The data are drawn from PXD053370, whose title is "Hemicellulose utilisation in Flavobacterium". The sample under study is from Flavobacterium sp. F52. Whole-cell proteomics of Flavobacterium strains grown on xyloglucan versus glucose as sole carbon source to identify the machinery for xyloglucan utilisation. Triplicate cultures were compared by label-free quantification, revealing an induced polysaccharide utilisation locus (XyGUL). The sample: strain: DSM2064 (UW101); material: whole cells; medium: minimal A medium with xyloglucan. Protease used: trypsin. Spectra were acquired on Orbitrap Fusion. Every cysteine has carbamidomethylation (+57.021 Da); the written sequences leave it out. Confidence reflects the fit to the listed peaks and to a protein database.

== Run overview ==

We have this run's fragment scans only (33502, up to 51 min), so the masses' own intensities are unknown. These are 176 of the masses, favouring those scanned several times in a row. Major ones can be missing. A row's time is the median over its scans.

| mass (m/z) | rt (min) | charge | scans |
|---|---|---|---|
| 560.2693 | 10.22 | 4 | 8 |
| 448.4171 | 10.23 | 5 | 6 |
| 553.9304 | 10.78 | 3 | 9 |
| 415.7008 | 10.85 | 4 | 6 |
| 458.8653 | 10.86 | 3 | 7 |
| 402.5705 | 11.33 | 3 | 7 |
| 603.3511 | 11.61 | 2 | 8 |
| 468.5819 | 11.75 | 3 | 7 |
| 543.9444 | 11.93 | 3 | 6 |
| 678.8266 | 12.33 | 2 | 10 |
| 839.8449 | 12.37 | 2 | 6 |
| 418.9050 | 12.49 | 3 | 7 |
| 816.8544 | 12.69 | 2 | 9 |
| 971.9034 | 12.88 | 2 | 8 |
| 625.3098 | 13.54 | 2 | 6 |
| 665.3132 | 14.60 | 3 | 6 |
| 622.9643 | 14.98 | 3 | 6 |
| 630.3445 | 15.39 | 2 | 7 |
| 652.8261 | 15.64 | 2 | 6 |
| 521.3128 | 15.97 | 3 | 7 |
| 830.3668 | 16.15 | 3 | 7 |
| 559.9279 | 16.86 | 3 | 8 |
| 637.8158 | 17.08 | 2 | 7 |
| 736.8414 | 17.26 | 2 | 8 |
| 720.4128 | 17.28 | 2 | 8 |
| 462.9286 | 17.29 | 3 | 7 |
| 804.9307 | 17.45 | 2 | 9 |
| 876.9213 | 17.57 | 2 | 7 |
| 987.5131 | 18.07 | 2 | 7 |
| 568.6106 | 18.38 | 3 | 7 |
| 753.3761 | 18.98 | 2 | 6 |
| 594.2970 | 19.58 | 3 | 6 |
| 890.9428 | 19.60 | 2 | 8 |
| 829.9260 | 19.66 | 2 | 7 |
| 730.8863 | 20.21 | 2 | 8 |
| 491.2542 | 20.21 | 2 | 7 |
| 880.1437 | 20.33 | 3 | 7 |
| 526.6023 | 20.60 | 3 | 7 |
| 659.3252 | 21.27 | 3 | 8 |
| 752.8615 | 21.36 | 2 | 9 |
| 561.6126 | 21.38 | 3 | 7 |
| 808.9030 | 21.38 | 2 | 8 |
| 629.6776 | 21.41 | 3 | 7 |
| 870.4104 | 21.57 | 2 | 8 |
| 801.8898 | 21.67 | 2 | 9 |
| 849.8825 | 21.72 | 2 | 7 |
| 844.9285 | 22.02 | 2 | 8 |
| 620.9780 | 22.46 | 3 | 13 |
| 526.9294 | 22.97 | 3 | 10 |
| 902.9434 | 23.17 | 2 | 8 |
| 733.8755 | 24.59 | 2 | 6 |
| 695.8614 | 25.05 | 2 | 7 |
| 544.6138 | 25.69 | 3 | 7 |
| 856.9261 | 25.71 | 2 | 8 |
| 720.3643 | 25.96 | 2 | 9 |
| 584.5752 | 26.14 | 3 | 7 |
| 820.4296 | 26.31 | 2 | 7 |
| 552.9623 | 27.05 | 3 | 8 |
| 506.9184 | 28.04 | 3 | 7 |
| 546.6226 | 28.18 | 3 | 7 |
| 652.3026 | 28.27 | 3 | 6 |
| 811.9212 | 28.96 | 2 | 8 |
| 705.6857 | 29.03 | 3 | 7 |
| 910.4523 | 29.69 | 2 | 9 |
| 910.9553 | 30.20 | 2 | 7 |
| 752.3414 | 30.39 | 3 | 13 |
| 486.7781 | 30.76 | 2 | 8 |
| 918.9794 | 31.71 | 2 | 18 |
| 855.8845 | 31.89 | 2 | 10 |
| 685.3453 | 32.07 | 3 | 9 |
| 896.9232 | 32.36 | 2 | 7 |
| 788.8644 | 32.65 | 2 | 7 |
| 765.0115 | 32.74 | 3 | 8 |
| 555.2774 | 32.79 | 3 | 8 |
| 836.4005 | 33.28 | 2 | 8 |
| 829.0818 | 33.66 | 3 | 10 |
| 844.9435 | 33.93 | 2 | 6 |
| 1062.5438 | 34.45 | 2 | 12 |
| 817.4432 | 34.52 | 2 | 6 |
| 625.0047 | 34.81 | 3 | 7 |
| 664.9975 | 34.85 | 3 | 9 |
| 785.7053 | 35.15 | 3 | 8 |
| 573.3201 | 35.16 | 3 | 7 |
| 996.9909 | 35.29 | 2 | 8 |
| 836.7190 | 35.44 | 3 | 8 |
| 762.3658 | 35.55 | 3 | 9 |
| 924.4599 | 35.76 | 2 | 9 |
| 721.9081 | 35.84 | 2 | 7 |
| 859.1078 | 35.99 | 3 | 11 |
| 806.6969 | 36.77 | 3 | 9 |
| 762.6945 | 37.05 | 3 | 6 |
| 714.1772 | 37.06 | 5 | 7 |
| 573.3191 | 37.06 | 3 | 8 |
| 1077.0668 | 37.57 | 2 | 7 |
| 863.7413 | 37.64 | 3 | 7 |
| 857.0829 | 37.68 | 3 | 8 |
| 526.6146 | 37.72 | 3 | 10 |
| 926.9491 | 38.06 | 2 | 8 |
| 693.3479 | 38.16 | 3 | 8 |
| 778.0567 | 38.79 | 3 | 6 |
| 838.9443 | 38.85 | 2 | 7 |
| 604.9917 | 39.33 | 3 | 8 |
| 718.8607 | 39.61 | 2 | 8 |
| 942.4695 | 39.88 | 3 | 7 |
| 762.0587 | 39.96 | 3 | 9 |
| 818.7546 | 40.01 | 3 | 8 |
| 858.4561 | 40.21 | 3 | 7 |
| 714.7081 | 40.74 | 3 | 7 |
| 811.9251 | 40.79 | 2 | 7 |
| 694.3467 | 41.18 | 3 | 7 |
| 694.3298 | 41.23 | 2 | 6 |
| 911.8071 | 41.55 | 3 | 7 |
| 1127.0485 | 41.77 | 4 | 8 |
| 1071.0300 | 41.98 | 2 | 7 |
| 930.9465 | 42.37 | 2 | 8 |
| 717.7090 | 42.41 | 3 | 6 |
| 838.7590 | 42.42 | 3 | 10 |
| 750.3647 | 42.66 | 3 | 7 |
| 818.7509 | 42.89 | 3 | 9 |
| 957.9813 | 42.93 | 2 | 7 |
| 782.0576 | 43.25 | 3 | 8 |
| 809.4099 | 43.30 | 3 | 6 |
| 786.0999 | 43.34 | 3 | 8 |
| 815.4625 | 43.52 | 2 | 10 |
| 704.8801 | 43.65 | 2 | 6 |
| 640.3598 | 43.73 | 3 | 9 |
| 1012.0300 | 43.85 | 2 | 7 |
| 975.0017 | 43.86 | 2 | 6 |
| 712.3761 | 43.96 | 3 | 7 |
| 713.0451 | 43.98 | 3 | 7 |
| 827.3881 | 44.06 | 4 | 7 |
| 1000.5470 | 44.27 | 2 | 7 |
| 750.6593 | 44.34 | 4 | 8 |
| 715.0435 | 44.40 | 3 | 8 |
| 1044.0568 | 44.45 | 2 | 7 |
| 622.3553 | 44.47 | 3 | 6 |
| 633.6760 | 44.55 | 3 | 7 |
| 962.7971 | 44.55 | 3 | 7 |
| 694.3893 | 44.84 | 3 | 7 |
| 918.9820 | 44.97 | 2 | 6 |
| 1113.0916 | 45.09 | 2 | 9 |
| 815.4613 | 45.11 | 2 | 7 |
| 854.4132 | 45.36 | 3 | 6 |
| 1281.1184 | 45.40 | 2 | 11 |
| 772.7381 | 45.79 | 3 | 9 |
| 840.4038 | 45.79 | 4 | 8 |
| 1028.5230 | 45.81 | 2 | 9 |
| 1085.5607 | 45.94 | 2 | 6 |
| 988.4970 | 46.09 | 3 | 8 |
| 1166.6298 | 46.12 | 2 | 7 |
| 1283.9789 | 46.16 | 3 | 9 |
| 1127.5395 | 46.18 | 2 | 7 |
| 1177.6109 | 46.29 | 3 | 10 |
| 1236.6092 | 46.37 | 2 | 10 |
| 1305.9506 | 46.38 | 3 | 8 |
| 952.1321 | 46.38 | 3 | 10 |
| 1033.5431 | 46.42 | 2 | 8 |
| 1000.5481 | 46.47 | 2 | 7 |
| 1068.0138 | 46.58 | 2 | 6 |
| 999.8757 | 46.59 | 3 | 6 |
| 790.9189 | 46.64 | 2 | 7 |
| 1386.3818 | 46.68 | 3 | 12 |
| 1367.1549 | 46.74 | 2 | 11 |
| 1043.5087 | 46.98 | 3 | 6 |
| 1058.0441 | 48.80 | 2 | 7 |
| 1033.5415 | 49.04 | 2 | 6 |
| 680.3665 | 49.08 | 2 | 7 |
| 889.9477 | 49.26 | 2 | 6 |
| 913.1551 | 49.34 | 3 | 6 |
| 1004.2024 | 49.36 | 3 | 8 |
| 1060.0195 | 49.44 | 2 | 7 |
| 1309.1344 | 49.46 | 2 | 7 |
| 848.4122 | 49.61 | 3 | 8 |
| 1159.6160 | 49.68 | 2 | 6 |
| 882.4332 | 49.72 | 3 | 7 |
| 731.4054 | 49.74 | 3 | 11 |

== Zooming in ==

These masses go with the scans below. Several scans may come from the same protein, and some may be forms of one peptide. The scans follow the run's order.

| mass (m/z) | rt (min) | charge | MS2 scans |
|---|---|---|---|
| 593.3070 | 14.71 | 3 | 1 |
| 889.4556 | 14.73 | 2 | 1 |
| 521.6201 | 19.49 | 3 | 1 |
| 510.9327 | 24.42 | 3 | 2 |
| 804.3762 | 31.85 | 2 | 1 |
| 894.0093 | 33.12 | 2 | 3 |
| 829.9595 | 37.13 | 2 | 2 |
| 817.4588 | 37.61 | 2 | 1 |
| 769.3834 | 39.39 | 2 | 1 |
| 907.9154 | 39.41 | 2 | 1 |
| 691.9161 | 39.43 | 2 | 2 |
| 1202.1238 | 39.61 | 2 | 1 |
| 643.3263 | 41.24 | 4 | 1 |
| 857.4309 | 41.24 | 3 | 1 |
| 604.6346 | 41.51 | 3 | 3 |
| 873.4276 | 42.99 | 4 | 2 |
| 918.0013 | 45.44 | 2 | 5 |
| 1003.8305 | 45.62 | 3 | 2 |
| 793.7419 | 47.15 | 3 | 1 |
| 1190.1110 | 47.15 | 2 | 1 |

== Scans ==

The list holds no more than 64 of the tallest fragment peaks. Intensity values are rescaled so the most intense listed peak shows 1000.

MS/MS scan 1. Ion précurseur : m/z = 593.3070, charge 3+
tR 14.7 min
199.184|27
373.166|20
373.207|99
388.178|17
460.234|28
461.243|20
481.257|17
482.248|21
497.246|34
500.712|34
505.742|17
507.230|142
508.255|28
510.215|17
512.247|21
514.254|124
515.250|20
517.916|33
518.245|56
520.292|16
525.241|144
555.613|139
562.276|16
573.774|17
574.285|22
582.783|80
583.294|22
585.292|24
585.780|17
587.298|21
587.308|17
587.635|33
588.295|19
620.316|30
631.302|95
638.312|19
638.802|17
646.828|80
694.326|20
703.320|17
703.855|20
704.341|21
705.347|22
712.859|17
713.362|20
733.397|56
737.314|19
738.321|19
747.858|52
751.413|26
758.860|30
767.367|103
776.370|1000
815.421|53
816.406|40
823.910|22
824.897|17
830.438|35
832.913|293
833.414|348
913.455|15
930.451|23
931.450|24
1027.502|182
Leading candidate: IIGSDKHPDALGNSPEK
Confidence in the match: 0.99
Could also be: none in contention
Annotation:
  373.21 y3
  460.23 y4
  574.29 y5
  631.30 y6
  815.42 y8
  930.45 y9
  1027.50 y10
  514.25 y10++
  582.78 y11++
  646.83 y12++
  704.34 y13++
  747.86 y14++
  776.37 y15++
  517.92 y15+++
  832.91 y16++
  555.61 y16+++
  751.41 b7
  482.25 b9++
  816.41 b16++
  505.74 y10-NH3++
  573.77 y11-H2O++
  638.31 y12-NH3++
  767.37 y15-H2O++
  823.91 y16-H2O++
  733.40 b7-H2O
  587.31 precursor-H2O+++
  587.64 precursor-NH3+++
  388.18 internal-GSDK
  833.41 y16++ isotope
  931.45 y9 isotope

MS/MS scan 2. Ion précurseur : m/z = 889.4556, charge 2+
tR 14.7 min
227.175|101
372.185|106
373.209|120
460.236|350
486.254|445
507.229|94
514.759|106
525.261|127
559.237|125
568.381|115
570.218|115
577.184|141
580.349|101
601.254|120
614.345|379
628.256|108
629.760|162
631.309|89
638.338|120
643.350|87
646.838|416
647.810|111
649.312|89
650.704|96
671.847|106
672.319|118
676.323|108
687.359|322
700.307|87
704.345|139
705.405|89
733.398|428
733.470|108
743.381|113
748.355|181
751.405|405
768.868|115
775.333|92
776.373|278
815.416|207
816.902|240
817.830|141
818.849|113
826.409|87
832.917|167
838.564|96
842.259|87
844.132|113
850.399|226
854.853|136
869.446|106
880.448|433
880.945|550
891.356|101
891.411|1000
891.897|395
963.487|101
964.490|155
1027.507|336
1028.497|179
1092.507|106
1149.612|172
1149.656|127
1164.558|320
Same neutral mass as scan 1, in a different charge state and at about the same time. The peaks in common include scan 1's y4, y6, y8, y10, y12++, y13++, y15++ and y16++.
Leading candidate: IIGSDKHPDALGNSPEK
Confidence in the match: 0.99
Could also be: none in contention
Annotation:
  373.21 y3
  460.24 y4
  631.31 y6
  815.42 y8
  1027.51 y10
  1164.56 y11
  646.84 y12++
  704.35 y13++
  776.37 y15++
  832.92 y16++
  227.18 b2
  486.25 b5
  614.35 b6
  751.41 b7
  963.49 b9
  733.40 b7-H2O
  743.38 b15-NH3++
  880.45 precursor-H2O++
  880.95 precursor-NH3++
  372.19 internal-LGNS

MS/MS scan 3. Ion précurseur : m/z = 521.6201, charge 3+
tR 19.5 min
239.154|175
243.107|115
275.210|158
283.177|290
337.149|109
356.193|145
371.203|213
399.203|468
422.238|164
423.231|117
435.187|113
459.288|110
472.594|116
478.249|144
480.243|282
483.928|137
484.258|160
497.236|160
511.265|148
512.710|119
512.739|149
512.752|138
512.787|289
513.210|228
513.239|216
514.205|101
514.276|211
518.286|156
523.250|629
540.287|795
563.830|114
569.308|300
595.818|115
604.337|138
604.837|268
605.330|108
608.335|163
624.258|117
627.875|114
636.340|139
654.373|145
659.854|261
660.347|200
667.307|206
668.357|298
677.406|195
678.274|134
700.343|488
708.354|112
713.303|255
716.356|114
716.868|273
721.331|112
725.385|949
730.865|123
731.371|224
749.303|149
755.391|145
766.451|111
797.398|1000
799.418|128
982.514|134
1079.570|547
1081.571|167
Leading candidate: INQKPGKPMFFGAK
Confidence in the match: 0.99
Could also be: none in contention
Annotation:
  422.24 y4
  569.31 y5
  700.34 y6
  797.40 y7
  399.20 y7++
  982.51 y9
  1079.57 y10
  540.29 y10++
  604.34 y11++
  668.36 y12++
  725.39 y13++
  483.93 y13+++
  356.19 b3
  766.45 b7
  595.82 y11-NH3++
  659.85 y12-NH3++
  716.87 y13-NH3++
  636.34 b11-NH3++
  243.11 internal-NQ
  283.18 internal-KPG
  371.20 internal-NQK
  511.27 internal-PGKPM
  484.26 y13+++ isotope

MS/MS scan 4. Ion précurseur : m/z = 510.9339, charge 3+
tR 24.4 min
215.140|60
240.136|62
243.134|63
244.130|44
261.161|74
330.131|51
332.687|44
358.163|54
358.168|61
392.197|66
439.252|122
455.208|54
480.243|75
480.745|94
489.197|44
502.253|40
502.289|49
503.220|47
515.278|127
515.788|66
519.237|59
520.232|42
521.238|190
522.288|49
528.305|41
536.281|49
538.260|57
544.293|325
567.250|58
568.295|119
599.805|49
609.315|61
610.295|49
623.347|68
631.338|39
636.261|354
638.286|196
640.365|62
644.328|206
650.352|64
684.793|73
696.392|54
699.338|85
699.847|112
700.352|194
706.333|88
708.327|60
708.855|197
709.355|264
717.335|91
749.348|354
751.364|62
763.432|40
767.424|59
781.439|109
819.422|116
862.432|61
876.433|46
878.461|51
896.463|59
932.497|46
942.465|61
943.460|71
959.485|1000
Leading candidate: unknown
Some peaks fit a peptide that may have been co-isolated: LEAEKPIIDEMNK, charge 3, m/z 510.60; its peaks: b2 243.13, y3 392.20, y4 521.24, y5 636.26, y6 749.35, y7 862.43, y8 959.49

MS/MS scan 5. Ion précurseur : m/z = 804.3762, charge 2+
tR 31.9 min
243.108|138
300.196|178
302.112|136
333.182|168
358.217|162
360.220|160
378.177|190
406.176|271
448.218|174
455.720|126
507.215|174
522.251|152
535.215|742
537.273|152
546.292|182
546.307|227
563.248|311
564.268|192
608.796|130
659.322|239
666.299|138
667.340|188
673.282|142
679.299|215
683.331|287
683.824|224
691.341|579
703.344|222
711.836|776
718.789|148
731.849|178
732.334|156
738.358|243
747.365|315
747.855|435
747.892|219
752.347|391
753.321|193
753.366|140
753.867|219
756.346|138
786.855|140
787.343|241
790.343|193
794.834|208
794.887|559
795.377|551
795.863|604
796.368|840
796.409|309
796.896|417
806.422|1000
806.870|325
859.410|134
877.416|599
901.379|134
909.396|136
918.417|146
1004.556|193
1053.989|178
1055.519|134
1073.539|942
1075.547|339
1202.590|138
Leading candidate: NAGYEPVWKDWDK
Confidence in the match: 0.99
Could also be: none in contention
From: 2-iminoacetate synthase (thiH, A0AAC9GH67, Flavobacterium anhuiense)
Annotation:
  448.22 y3
  563.25 y4
  691.34 y5
  877.42 y6
  1073.54 y8
  537.27 y8++
  1202.59 y9
  683.33 y10++
  711.84 y11++
  747.37 y12++
  243.11 b3
  406.18 b4
  535.22 b5
  859.41 y6-H2O
  1055.52 y8-H2O
  738.36 y12-H2O++
  378.18 a4
  795.38 precursor-H2O++
  795.86 precursor-NH3++
  796.37 precursor-NH3++ isotope

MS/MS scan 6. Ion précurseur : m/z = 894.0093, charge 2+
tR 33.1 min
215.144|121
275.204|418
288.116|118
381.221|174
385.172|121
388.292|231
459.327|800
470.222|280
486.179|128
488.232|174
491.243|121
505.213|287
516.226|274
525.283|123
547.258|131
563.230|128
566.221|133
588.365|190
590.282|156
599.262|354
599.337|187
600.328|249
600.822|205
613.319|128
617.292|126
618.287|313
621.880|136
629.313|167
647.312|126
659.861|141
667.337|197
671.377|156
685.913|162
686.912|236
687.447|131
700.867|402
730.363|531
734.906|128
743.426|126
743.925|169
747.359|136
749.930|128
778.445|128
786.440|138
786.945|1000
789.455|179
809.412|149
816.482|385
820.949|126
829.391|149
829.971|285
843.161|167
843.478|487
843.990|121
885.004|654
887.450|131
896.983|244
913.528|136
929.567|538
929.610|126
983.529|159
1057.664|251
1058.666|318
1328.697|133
Leading candidate: TLSDAEIKLEVEALKK
Confidence in the match: 0.99
Could also be: none in contention
From: 2-iminoacetate synthase (thiH, A0AAC9GH67, Flavobacterium anhuiense)
Annotation:
  275.20 y2
  388.29 y3
  459.33 y4
  588.37 y5
  687.45 y6
  816.48 y7
  929.57 y8
  1057.66 y9
  685.91 y12++
  743.43 y13++
  786.95 y14++
  843.48 y15++
  488.23 b5
  730.36 b7
  600.33 b11++
  1328.70 b12
  820.95 b15++
  734.91 y13-NH3++
  778.45 y14-NH3++
  470.22 b5-H2O
  599.26 b6-H2O
  885.00 precursor-H2O++
  743.93 y13++ isotope
  1058.67 y9 isotope

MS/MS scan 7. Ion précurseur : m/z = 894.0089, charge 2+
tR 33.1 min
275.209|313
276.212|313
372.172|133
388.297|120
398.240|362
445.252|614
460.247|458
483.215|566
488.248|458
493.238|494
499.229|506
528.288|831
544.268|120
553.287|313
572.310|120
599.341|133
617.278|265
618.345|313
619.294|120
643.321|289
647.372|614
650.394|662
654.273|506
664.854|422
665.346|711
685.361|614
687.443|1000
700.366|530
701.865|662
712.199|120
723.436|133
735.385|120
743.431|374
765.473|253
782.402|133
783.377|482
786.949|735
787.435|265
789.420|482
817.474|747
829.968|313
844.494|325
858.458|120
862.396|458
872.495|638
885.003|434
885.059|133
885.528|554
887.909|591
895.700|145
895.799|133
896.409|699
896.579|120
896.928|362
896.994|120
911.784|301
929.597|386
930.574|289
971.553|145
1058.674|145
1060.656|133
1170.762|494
Same precursor as scan 6 and at about the same time. The peaks in common include that scan's y2, y3, y6, y13++ and y14++.
Leading candidate: TLSDAEIKLEVEALKK
Confidence in the match: 0.99
Could also be: none in contention
From: 2-iminoacetate synthase (thiH, A0AAC9GH67, Flavobacterium anhuiense)
Annotation:
  275.21 y2
  388.30 y3
  687.44 y6
  1170.76 y10
  650.39 y11++
  743.43 y13++
  786.95 y14++
  617.28 b6
  858.46 b8
  971.55 b9
  664.85 b12++
  700.37 b13++
  885.00 precursor-H2O++

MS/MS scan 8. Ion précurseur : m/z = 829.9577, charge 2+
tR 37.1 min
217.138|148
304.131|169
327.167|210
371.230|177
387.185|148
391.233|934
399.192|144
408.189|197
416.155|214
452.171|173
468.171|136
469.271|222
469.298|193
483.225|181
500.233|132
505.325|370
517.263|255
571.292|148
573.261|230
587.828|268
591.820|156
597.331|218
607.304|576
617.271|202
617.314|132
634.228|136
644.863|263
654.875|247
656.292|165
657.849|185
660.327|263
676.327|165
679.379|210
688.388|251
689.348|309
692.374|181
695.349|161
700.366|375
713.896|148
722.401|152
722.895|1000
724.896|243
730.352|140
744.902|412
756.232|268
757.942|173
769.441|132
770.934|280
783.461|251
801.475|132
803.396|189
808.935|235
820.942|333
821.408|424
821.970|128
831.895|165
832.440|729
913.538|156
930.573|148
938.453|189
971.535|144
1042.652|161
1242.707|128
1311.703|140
Compared with scan 7, the neutral mass is about 128.10 Da lighter. Recurring here: that scan's b6, b9 and b13++. Shifted by that mass, divided by the ion's charge: that scan's b8 to 730.35 (b7 here), y10 to 1042.65 (y9 here), y13++ to 679.38 (y12++ here), y14++ to 722.90 (y13++ here).
Leading candidate: TLSDAEIKLEVEALK
Confidence in the match: 0.98
Could also be: none in contention
From: 2-iminoacetate synthase (thiH, A0AAC9GH67, Flavobacterium anhuiense)
Annotation:
  688.39 y6
  801.48 y7
  1042.65 y9
  1242.71 y11
  679.38 y12++
  722.90 y13++
  617.27 b6
  730.35 b7
  971.54 b9
  700.37 b13++
  783.46 y7-H2O
  713.90 y13-H2O++
  770.93 y14-NH3++
  399.19 b4-H2O
  591.82 b11-NH3++
  820.94 precursor-H2O++
  371.23 internal-EIK
  387.19 internal-LSDA

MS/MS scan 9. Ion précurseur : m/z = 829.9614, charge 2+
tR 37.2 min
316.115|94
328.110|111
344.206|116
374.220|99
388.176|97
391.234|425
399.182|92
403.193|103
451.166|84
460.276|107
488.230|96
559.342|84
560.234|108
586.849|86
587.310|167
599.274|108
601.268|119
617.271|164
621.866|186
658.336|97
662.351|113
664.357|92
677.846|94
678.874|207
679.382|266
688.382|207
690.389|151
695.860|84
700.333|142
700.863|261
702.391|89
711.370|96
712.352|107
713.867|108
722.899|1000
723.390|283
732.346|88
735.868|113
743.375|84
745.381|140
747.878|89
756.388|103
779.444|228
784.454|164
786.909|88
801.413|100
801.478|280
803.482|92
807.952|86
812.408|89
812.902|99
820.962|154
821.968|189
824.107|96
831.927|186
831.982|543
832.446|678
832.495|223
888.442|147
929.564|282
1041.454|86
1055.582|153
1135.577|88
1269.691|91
Same precursor as scan 8 and at about the same time. Shared peaks include scan 8's b6, y6, y7, y12++ and y13++.
Leading candidate: TLSDAEIKLEVEALK
Confidence in the match: 0.99
Could also be: none in contention
From: 2-iminoacetate synthase (thiH, A0AAC9GH67, Flavobacterium anhuiense)
Annotation:
  460.28 y4
  559.34 y5
  688.38 y6
  801.48 y7
  929.56 y8
  621.87 y11++
  679.38 y12++
  722.90 y13++
  779.44 y14++
  488.23 b5
  617.27 b6
  784.45 y7-NH3
  399.18 b4-H2O
  599.27 b6-H2O
  712.35 b7-H2O
  820.96 precursor-H2O++
  316.12 internal-DAE

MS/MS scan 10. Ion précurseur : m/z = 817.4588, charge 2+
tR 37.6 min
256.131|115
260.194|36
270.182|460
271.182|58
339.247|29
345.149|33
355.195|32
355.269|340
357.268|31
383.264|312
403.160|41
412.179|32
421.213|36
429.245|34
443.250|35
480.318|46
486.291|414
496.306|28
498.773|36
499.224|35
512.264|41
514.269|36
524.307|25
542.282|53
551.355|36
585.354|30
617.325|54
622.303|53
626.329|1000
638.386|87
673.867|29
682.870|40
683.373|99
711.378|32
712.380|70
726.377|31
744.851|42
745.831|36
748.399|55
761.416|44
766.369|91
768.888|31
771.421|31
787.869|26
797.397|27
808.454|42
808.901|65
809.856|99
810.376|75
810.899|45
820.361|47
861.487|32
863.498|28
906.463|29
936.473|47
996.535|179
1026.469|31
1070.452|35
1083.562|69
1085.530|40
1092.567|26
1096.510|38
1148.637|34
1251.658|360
Leading candidate: LVGLPASPQDAVPEIK
Confidence in the match: 0.99
Could also be: none in contention
Annotation:
  260.19 y2
  486.29 y4
  585.35 y5
  771.42 y7
  996.54 y9
  498.77 y9++
  1083.56 y10
  542.28 y10++
  1251.66 y12
  626.33 y12++
  682.87 y13++
  711.38 y14++
  270.18 b3
  383.26 b4
  480.32 b5
  551.36 b6
  638.39 b7
  863.50 b9
  1148.64 b12
  617.33 y12-H2O++
  673.87 y13-H2O++
  355.27 a4
  808.45 precursor-H2O++
  256.13 internal-PAS
  412.18 internal-PQDA

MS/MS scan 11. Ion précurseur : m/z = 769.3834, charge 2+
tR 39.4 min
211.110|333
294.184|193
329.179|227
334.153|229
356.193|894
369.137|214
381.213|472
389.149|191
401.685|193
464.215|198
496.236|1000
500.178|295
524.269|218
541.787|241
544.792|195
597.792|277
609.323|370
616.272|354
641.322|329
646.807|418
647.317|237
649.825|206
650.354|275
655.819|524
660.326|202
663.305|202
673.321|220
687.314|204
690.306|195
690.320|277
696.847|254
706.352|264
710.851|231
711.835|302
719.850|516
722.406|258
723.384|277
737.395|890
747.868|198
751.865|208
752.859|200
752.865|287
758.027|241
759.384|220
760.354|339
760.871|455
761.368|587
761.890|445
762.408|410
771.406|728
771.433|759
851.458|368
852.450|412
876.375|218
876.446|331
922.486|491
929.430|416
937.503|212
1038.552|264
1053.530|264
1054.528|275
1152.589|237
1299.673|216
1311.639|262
Leading candidate: VQQEMAEIIDSKF
Confidence in the match: 0.99
Could also be: none in contention
Annotation:
  294.18 y2
  381.21 y3
  496.24 y4
  609.32 y5
  722.41 y6
  851.46 y7
  922.49 y8
  1053.53 y9
  655.82 y11++
  719.85 y12++
  356.19 b3
  616.27 b5
  687.31 b6
  929.43 b8
  646.81 y11-H2O++
  710.85 y12-H2O++
  211.11 b2-NH3
  760.87 precursor-NH3++
  389.15 internal-QEM
  761.37 precursor-NH3++ isotope
  1054.53 y9 isotope

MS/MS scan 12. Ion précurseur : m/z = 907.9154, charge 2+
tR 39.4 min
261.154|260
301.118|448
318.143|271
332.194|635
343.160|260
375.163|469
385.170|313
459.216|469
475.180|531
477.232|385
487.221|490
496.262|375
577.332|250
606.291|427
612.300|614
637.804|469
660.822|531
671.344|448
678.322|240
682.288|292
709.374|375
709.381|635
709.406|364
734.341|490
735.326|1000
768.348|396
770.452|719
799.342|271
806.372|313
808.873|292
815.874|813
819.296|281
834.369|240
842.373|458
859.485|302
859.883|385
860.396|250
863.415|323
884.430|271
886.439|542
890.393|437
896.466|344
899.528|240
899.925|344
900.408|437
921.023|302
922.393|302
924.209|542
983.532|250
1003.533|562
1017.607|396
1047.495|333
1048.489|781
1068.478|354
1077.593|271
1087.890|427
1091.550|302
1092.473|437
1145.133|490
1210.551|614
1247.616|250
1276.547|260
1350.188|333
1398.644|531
Leading candidate: SIFEQYNWDEIQSR
Confidence in the match: 0.90
Could also be: none in contention
From: 2-iminoacetate synthase (thiH, A0AAC9GH67, Flavobacterium anhuiense)
Annotation:
  1047.50 y8
  1210.55 y9
  734.34 y11++
  477.23 b4
  768.35 b6
  1068.48 b8
  799.34 y12-NH3++
  459.22 b4-H2O

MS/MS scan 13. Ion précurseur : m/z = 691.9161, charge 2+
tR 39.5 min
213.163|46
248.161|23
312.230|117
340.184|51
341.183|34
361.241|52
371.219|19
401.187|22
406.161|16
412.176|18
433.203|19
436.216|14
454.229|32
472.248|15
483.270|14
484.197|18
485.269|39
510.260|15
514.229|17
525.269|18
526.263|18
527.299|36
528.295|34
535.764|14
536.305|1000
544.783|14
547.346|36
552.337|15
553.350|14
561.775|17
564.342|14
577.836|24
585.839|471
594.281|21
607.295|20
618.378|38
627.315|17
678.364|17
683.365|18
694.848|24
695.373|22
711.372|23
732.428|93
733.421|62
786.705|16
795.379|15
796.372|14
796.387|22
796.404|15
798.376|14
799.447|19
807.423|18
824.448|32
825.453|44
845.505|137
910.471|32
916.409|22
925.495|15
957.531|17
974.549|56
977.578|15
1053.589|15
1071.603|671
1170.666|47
Leading candidate: LVVPEINASVLTK
Confidence in the match: 0.99
Could also be: none in contention
Annotation:
  248.16 y2
  361.24 y3
  547.35 y5
  618.38 y6
  732.43 y7
  845.51 y8
  974.55 y9
  1071.60 y10
  536.31 y10++
  1170.67 y11
  585.84 y11++
  213.16 b2
  312.23 b3
  957.53 y9-NH3
  1053.59 y10-H2O
  527.30 y10-H2O++
  340.18 internal-PEI
  454.23 internal-PEIN
  525.27 internal-PEINA

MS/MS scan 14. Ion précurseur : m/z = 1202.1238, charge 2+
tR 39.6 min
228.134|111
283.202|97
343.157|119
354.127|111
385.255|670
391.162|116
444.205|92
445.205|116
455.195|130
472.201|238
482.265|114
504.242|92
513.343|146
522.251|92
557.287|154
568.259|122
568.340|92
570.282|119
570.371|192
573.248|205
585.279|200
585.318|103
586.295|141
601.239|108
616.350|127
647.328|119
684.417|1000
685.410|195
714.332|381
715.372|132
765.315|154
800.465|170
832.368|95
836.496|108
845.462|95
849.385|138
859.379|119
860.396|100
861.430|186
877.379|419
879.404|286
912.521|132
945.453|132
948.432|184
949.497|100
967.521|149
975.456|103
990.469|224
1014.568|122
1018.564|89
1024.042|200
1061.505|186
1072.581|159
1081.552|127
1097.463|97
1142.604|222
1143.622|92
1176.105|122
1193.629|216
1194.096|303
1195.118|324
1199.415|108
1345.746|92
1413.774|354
Leading candidate: IEDNLEYIATVETIDNGKPIR
Confidence in the match: 0.99
Could also be: none in contention
Annotation:
  385.26 y3
  513.34 y4
  570.37 y5
  684.42 y6
  912.52 y8
  1142.60 y10
  1413.77 y13
  845.46 y15++
  472.20 b4
  585.28 b5
  714.33 b6
  877.38 b7
  990.47 b8
  1061.51 b9
  568.26 b5-NH3
  859.38 b7-H2O
  444.21 a4
  557.29 a5
  1193.63 precursor-NH3++
  228.13 internal-NL
  343.16 internal-DNL

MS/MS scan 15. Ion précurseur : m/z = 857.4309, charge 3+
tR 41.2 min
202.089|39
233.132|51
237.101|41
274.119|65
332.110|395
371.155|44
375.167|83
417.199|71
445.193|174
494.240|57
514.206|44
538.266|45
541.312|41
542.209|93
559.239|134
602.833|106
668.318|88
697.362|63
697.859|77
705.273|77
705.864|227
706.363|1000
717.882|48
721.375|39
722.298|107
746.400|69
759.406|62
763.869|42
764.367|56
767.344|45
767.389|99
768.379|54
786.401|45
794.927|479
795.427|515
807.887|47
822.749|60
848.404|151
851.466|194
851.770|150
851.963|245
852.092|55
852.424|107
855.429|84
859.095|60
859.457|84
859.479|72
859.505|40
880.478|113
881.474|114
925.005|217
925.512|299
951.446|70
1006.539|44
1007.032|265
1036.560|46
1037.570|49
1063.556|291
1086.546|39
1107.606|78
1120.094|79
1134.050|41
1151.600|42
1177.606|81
Leading candidate: SEDINYFIPHVSSNFFVEGLKK
Confidence in the match: 0.90
Could also be: none in contention
From: 3-oxoacyl-(Acyl carrier protein) synthase III (NU08_0697, A0A444W1Z9, Flavobacterium anhuiense)
Annotation:
  541.31 y9++
  746.40 y13++
  794.93 y14++
  851.47 y15++
  925.01 y16++
  1006.54 y17++
  1063.56 y18++
  1120.09 y19++
  1177.61 y20++
  332.11 b3
  445.19 b4
  559.24 b5
  722.30 b6
  1151.60 y10-NH3
  786.40 y14-NH3++
  542.21 b5-NH3
  705.27 b6-NH3
  417.20 a4
  851.77 precursor-NH3+++
  538.27 internal-INYF
  795.43 y14++ isotope
  851.96 y15++ isotope
  925.51 y16++ isotope

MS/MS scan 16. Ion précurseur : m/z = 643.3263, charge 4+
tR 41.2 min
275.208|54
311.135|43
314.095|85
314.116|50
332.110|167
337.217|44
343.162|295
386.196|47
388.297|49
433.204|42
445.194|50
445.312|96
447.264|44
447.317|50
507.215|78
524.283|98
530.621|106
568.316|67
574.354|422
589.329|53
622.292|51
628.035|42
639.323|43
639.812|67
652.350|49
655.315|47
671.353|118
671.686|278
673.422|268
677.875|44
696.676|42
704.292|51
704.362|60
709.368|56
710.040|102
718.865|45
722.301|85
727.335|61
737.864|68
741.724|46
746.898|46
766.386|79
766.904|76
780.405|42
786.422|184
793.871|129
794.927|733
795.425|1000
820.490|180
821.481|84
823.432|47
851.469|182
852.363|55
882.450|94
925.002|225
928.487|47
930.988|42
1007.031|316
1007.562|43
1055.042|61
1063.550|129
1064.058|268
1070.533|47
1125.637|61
The same neutral mass as scan 15, in a different charge state and at about the same time. Shared peaks include scan 15's b3, b4, b6, y14++, y15++, y16++ and y18++.
Leading candidate: SEDINYFIPHVSSNFFVEGLKK
Confidence in the match: 0.99
Could also be: none in contention
From: 3-oxoacyl-(Acyl carrier protein) synthase III (NU08_0697, A0A444W1Z9, Flavobacterium anhuiense)
Annotation:
  275.21 y2
  388.30 y3
  445.31 y4
  574.35 y5
  673.42 y6
  337.22 y6++
  820.49 y7
  677.88 y12++
  794.93 y14++
  851.47 y15++
  925.00 y16++
  671.35 y17+++
  1063.55 y18++
  709.37 y18+++
  332.11 b3
  445.19 b4
  722.30 b6
  786.42 y14-NH3++
  1055.04 y18-NH3++
  314.10 b3-H2O
  704.29 b6-H2O
  793.87 b14-NH3++
  343.16 internal-DIN
  433.20 internal-FVEG
  622.29 internal-PHVSSN
  671.69 y17+++ isotope
  795.43 y14++ isotope
  1064.06 y18++ isotope

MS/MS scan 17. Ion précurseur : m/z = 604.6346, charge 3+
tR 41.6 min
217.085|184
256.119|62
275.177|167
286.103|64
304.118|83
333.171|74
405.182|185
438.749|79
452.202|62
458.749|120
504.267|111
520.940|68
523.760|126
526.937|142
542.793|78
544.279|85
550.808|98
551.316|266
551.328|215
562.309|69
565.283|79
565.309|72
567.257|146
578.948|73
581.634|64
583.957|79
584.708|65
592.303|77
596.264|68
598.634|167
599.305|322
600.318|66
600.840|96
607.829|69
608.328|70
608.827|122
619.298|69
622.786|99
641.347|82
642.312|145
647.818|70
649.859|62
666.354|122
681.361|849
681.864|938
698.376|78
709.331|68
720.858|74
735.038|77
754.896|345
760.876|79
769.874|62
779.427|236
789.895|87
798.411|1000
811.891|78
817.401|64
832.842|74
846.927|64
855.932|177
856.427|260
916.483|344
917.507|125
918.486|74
Leading candidate: TDSFFNALHLDYLQK
Confidence in the match: 0.99
Could also be: none in contention
From: 2-iminoacetate synthase (thiH, A0AAC9GH67, Flavobacterium anhuiense)
Annotation:
  551.32 y4
  666.35 y5
  779.43 y6
  916.48 y7
  458.75 y7++
  550.81 y9++
  607.83 y10++
  681.36 y11++
  754.90 y12++
  798.41 y13++
  855.93 y14++
  217.09 b2
  304.12 b3
  789.90 y13-NH3++
  846.93 y14-H2O++
  286.10 b3-H2O
  622.79 b11-NH3++
  598.63 precursor-H2O+++
  608.33 y10++ isotope
  681.86 y11++ isotope
  856.43 y14++ isotope

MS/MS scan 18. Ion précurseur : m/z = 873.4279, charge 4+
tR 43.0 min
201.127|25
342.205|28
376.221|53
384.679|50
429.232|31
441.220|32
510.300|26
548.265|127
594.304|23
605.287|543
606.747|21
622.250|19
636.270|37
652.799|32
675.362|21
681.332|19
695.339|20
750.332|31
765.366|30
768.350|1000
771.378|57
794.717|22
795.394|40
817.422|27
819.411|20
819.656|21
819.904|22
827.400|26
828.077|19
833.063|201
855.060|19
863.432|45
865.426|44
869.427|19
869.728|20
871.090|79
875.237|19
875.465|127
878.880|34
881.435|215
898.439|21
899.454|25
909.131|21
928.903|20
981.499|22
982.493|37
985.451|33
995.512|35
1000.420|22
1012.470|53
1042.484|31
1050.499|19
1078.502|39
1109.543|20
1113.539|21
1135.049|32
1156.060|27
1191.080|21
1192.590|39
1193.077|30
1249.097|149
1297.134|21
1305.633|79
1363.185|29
Leading candidate: DLLSVLTAASHKLDHSEGSFDSADLIYGGDTQK
Confidence in the match: 0.90
Could also be: none in contention
Annotation:
  376.22 y3
  548.27 y5
  605.29 y6
  768.35 y7
  384.68 y7++
  881.44 y8
  441.22 y8++
  1109.54 y10
  765.37 y14++
  869.73 y24+++
  1050.50 y30+++
  342.21 b3
  429.23 b4
  981.50 b19++
  1156.06 b22++
  794.72 b23+++
  1249.10 b24++
  833.06 b24+++
  1305.63 b25++
  750.33 y7-H2O
  863.43 y8-H2O
  1297.13 b25-NH3++

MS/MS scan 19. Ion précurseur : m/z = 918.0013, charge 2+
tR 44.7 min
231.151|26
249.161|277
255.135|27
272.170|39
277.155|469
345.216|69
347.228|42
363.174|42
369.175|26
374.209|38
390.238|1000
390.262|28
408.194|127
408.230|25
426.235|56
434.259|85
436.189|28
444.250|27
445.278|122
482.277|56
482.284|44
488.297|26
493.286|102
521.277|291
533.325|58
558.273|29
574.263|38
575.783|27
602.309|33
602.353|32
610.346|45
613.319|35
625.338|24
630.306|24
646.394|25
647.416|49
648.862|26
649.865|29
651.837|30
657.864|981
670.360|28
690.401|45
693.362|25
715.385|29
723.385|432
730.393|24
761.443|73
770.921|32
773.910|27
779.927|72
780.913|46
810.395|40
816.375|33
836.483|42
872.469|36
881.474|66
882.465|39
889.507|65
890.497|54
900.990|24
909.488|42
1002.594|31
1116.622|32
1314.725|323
Leading candidate: YILMPTNLQDIVSSIK
Confidence in the match: 0.99
Could also be: none in contention
Annotation:
  347.23 y3
  434.26 y4
  533.33 y5
  761.44 y7
  889.51 y8
  1002.59 y9
  1116.62 y10
  1314.73 y12
  657.86 y12++
  723.39 y13++
  779.93 y14++
  277.16 b2
  390.24 b3
  521.28 b4
  872.47 y8-NH3
  493.29 y9-NH3++
  648.86 y12-H2O++
  770.92 y14-H2O++
  249.16 a2
  909.49 precursor-NH3++
  426.24 internal-PTNL

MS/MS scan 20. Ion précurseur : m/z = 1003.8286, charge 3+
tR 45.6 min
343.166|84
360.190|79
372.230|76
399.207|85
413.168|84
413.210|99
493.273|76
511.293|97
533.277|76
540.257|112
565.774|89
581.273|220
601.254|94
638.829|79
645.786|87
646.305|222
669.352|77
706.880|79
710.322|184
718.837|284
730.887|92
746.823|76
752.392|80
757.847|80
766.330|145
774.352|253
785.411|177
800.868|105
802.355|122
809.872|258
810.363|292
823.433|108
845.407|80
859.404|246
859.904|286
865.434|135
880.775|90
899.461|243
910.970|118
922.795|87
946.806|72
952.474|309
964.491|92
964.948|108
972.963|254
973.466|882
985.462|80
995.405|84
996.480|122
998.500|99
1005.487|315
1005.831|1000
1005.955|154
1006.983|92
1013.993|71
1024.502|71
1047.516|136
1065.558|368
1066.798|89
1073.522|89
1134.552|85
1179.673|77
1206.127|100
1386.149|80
Leading candidate: IPVEAFQNFDEEQAVNIISNTFNIEK
Confidence in the match: 0.60
Could also be: none in contention
Annotation:
  865.43 y7
  952.47 y8
  1065.56 y9
  533.28 y9++
  785.41 b7
  899.46 b8
  973.47 y17-H2O++
  1047.52 y18-NH3++
  413.21 internal-QAVN

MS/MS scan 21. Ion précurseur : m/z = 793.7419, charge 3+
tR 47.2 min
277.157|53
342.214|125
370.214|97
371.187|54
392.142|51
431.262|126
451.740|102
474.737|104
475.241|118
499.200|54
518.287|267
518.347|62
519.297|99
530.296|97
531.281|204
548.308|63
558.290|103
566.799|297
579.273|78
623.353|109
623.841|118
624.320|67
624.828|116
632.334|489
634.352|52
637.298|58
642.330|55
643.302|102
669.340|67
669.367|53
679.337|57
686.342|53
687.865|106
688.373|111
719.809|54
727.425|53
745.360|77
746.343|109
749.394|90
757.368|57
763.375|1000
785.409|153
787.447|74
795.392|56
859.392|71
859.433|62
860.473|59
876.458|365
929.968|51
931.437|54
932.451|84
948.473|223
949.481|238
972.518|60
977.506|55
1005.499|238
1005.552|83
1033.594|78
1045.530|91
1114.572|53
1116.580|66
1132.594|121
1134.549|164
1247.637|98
Leading candidate: VGNVGSASIYLALEELMNSGNLK
Confidence in the match: 0.99
Could also be: none in contention
From: 3-oxoacyl-(Acyl carrier protein) synthase III (NU08_0697, A0A444W1Z9, Flavobacterium anhuiense)
Annotation:
  431.26 y4
  518.29 y5
  632.33 y6
  763.38 y7
  876.46 y8
  1005.50 y9
  1134.55 y10
  1247.64 y11
  624.32 y11++
  370.21 b4
  785.41 b9
  948.47 b10
  1132.59 b12
  745.36 y7-H2O
  746.34 y7-NH3
  859.43 y8-NH3
  931.44 b10-NH3
  1114.57 b12-H2O
  342.21 a4
  949.48 b10 isotope

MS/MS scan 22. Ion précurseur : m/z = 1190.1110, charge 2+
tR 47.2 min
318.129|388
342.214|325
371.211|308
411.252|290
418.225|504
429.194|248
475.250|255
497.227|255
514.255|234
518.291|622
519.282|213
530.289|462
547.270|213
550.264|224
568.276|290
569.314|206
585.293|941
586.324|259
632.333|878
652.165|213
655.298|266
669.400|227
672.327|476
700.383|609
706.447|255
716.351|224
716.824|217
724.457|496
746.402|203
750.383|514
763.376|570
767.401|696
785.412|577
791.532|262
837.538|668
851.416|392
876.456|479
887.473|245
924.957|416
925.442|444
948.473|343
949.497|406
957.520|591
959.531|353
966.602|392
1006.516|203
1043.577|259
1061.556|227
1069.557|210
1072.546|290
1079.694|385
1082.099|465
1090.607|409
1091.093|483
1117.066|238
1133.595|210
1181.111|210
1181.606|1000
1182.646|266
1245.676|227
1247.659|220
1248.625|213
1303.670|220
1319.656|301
The same neutral mass as scan 21, at another charge and at about the same time. Shared peaks include scan 21's b9, b10, y5, y6, y7 and y8.
Leading candidate: VGNVGSASIYLALEELMNSGNLK
Confidence in the match: 0.99
Could also be: none in contention
From: 3-oxoacyl-(Acyl carrier protein) synthase III (NU08_0697, A0A444W1Z9, Flavobacterium anhuiense)
Annotation:
  518.29 y5
  632.33 y6
  763.38 y7
  876.46 y8
  514.26 b6
  585.29 b7
  672.33 b8
  785.41 b9
  948.47 b10
  1061.56 b11
  1245.68 b13
  655.30 b8-NH3
  767.40 b9-H2O
  1181.11 precursor-H2O++
  1181.61 precursor-NH3++

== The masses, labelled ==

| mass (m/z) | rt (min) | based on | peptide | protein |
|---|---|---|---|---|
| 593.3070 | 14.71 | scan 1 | IIGSDKHPDALGNSPEK | - |
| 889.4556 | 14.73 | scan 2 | IIGSDKHPDALGNSPEK | - |
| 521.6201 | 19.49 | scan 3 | INQKPGKPMFFGAK | - |
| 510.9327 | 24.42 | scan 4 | not assigned | - |
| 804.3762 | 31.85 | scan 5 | NAGYEPVWKDWDK | thiH |
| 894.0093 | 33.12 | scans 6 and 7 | TLSDAEIKLEVEALKK | thiH |
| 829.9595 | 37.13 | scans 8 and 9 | TLSDAEIKLEVEALK | thiH |
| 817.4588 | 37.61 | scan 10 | LVGLPASPQDAVPEIK | - |
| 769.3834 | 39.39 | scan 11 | VQQEMAEIIDSKF | - |
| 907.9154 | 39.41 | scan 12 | SIFEQYNWDEIQSR | thiH |
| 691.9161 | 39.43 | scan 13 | LVVPEINASVLTK | - |
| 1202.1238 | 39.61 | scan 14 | IEDNLEYIATVETIDNGKPIR | - |
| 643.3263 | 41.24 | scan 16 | SEDINYFIPHVSSNFFVEGLKK | 3-oxoacyl-(Acyl carrier protein) synthase III (A0A444W1Z9) |
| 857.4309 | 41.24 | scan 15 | SEDINYFIPHVSSNFFVEGLKK | 3-oxoacyl-(Acyl carrier protein) synthase III (A0A444W1Z9) |
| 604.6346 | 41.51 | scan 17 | TDSFFNALHLDYLQK | thiH |
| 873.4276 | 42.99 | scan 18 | DLLSVLTAASHKLDHSEGSFDSADLIYGGDTQK | - |
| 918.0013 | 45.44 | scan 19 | YILMPTNLQDIVSSIK | - |
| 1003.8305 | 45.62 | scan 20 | IPVEAFQNFDEEQAVNIISNTFNIEK (uncertain) | - |
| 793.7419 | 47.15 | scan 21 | VGNVGSASIYLALEELMNSGNLK | 3-oxoacyl-(Acyl carrier protein) synthase III (A0A444W1Z9) |
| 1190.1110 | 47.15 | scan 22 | VGNVGSASIYLALEELMNSGNLK | 3-oxoacyl-(Acyl carrier protein) synthase III (A0A444W1Z9) |

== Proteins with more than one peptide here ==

- Scans 5, 6, 7, 8, 9, 12 and 17: 5 peptides of 2-iminoacetate synthase (thiH, A0AAC9GH67, Flavobacterium anhuiense). These scans cover residues 6-19, 104-119, 233-247 and 355-367 of its 370 residues.
- Scans 15, 16, 21 and 22: 2 peptides of 3-oxoacyl-(Acyl carrier protein) synthase III (NU08_0697, A0A444W1Z9, Flavobacterium anhuiense). These scans cover residues 288-309 and 330-352 of its 377 residues.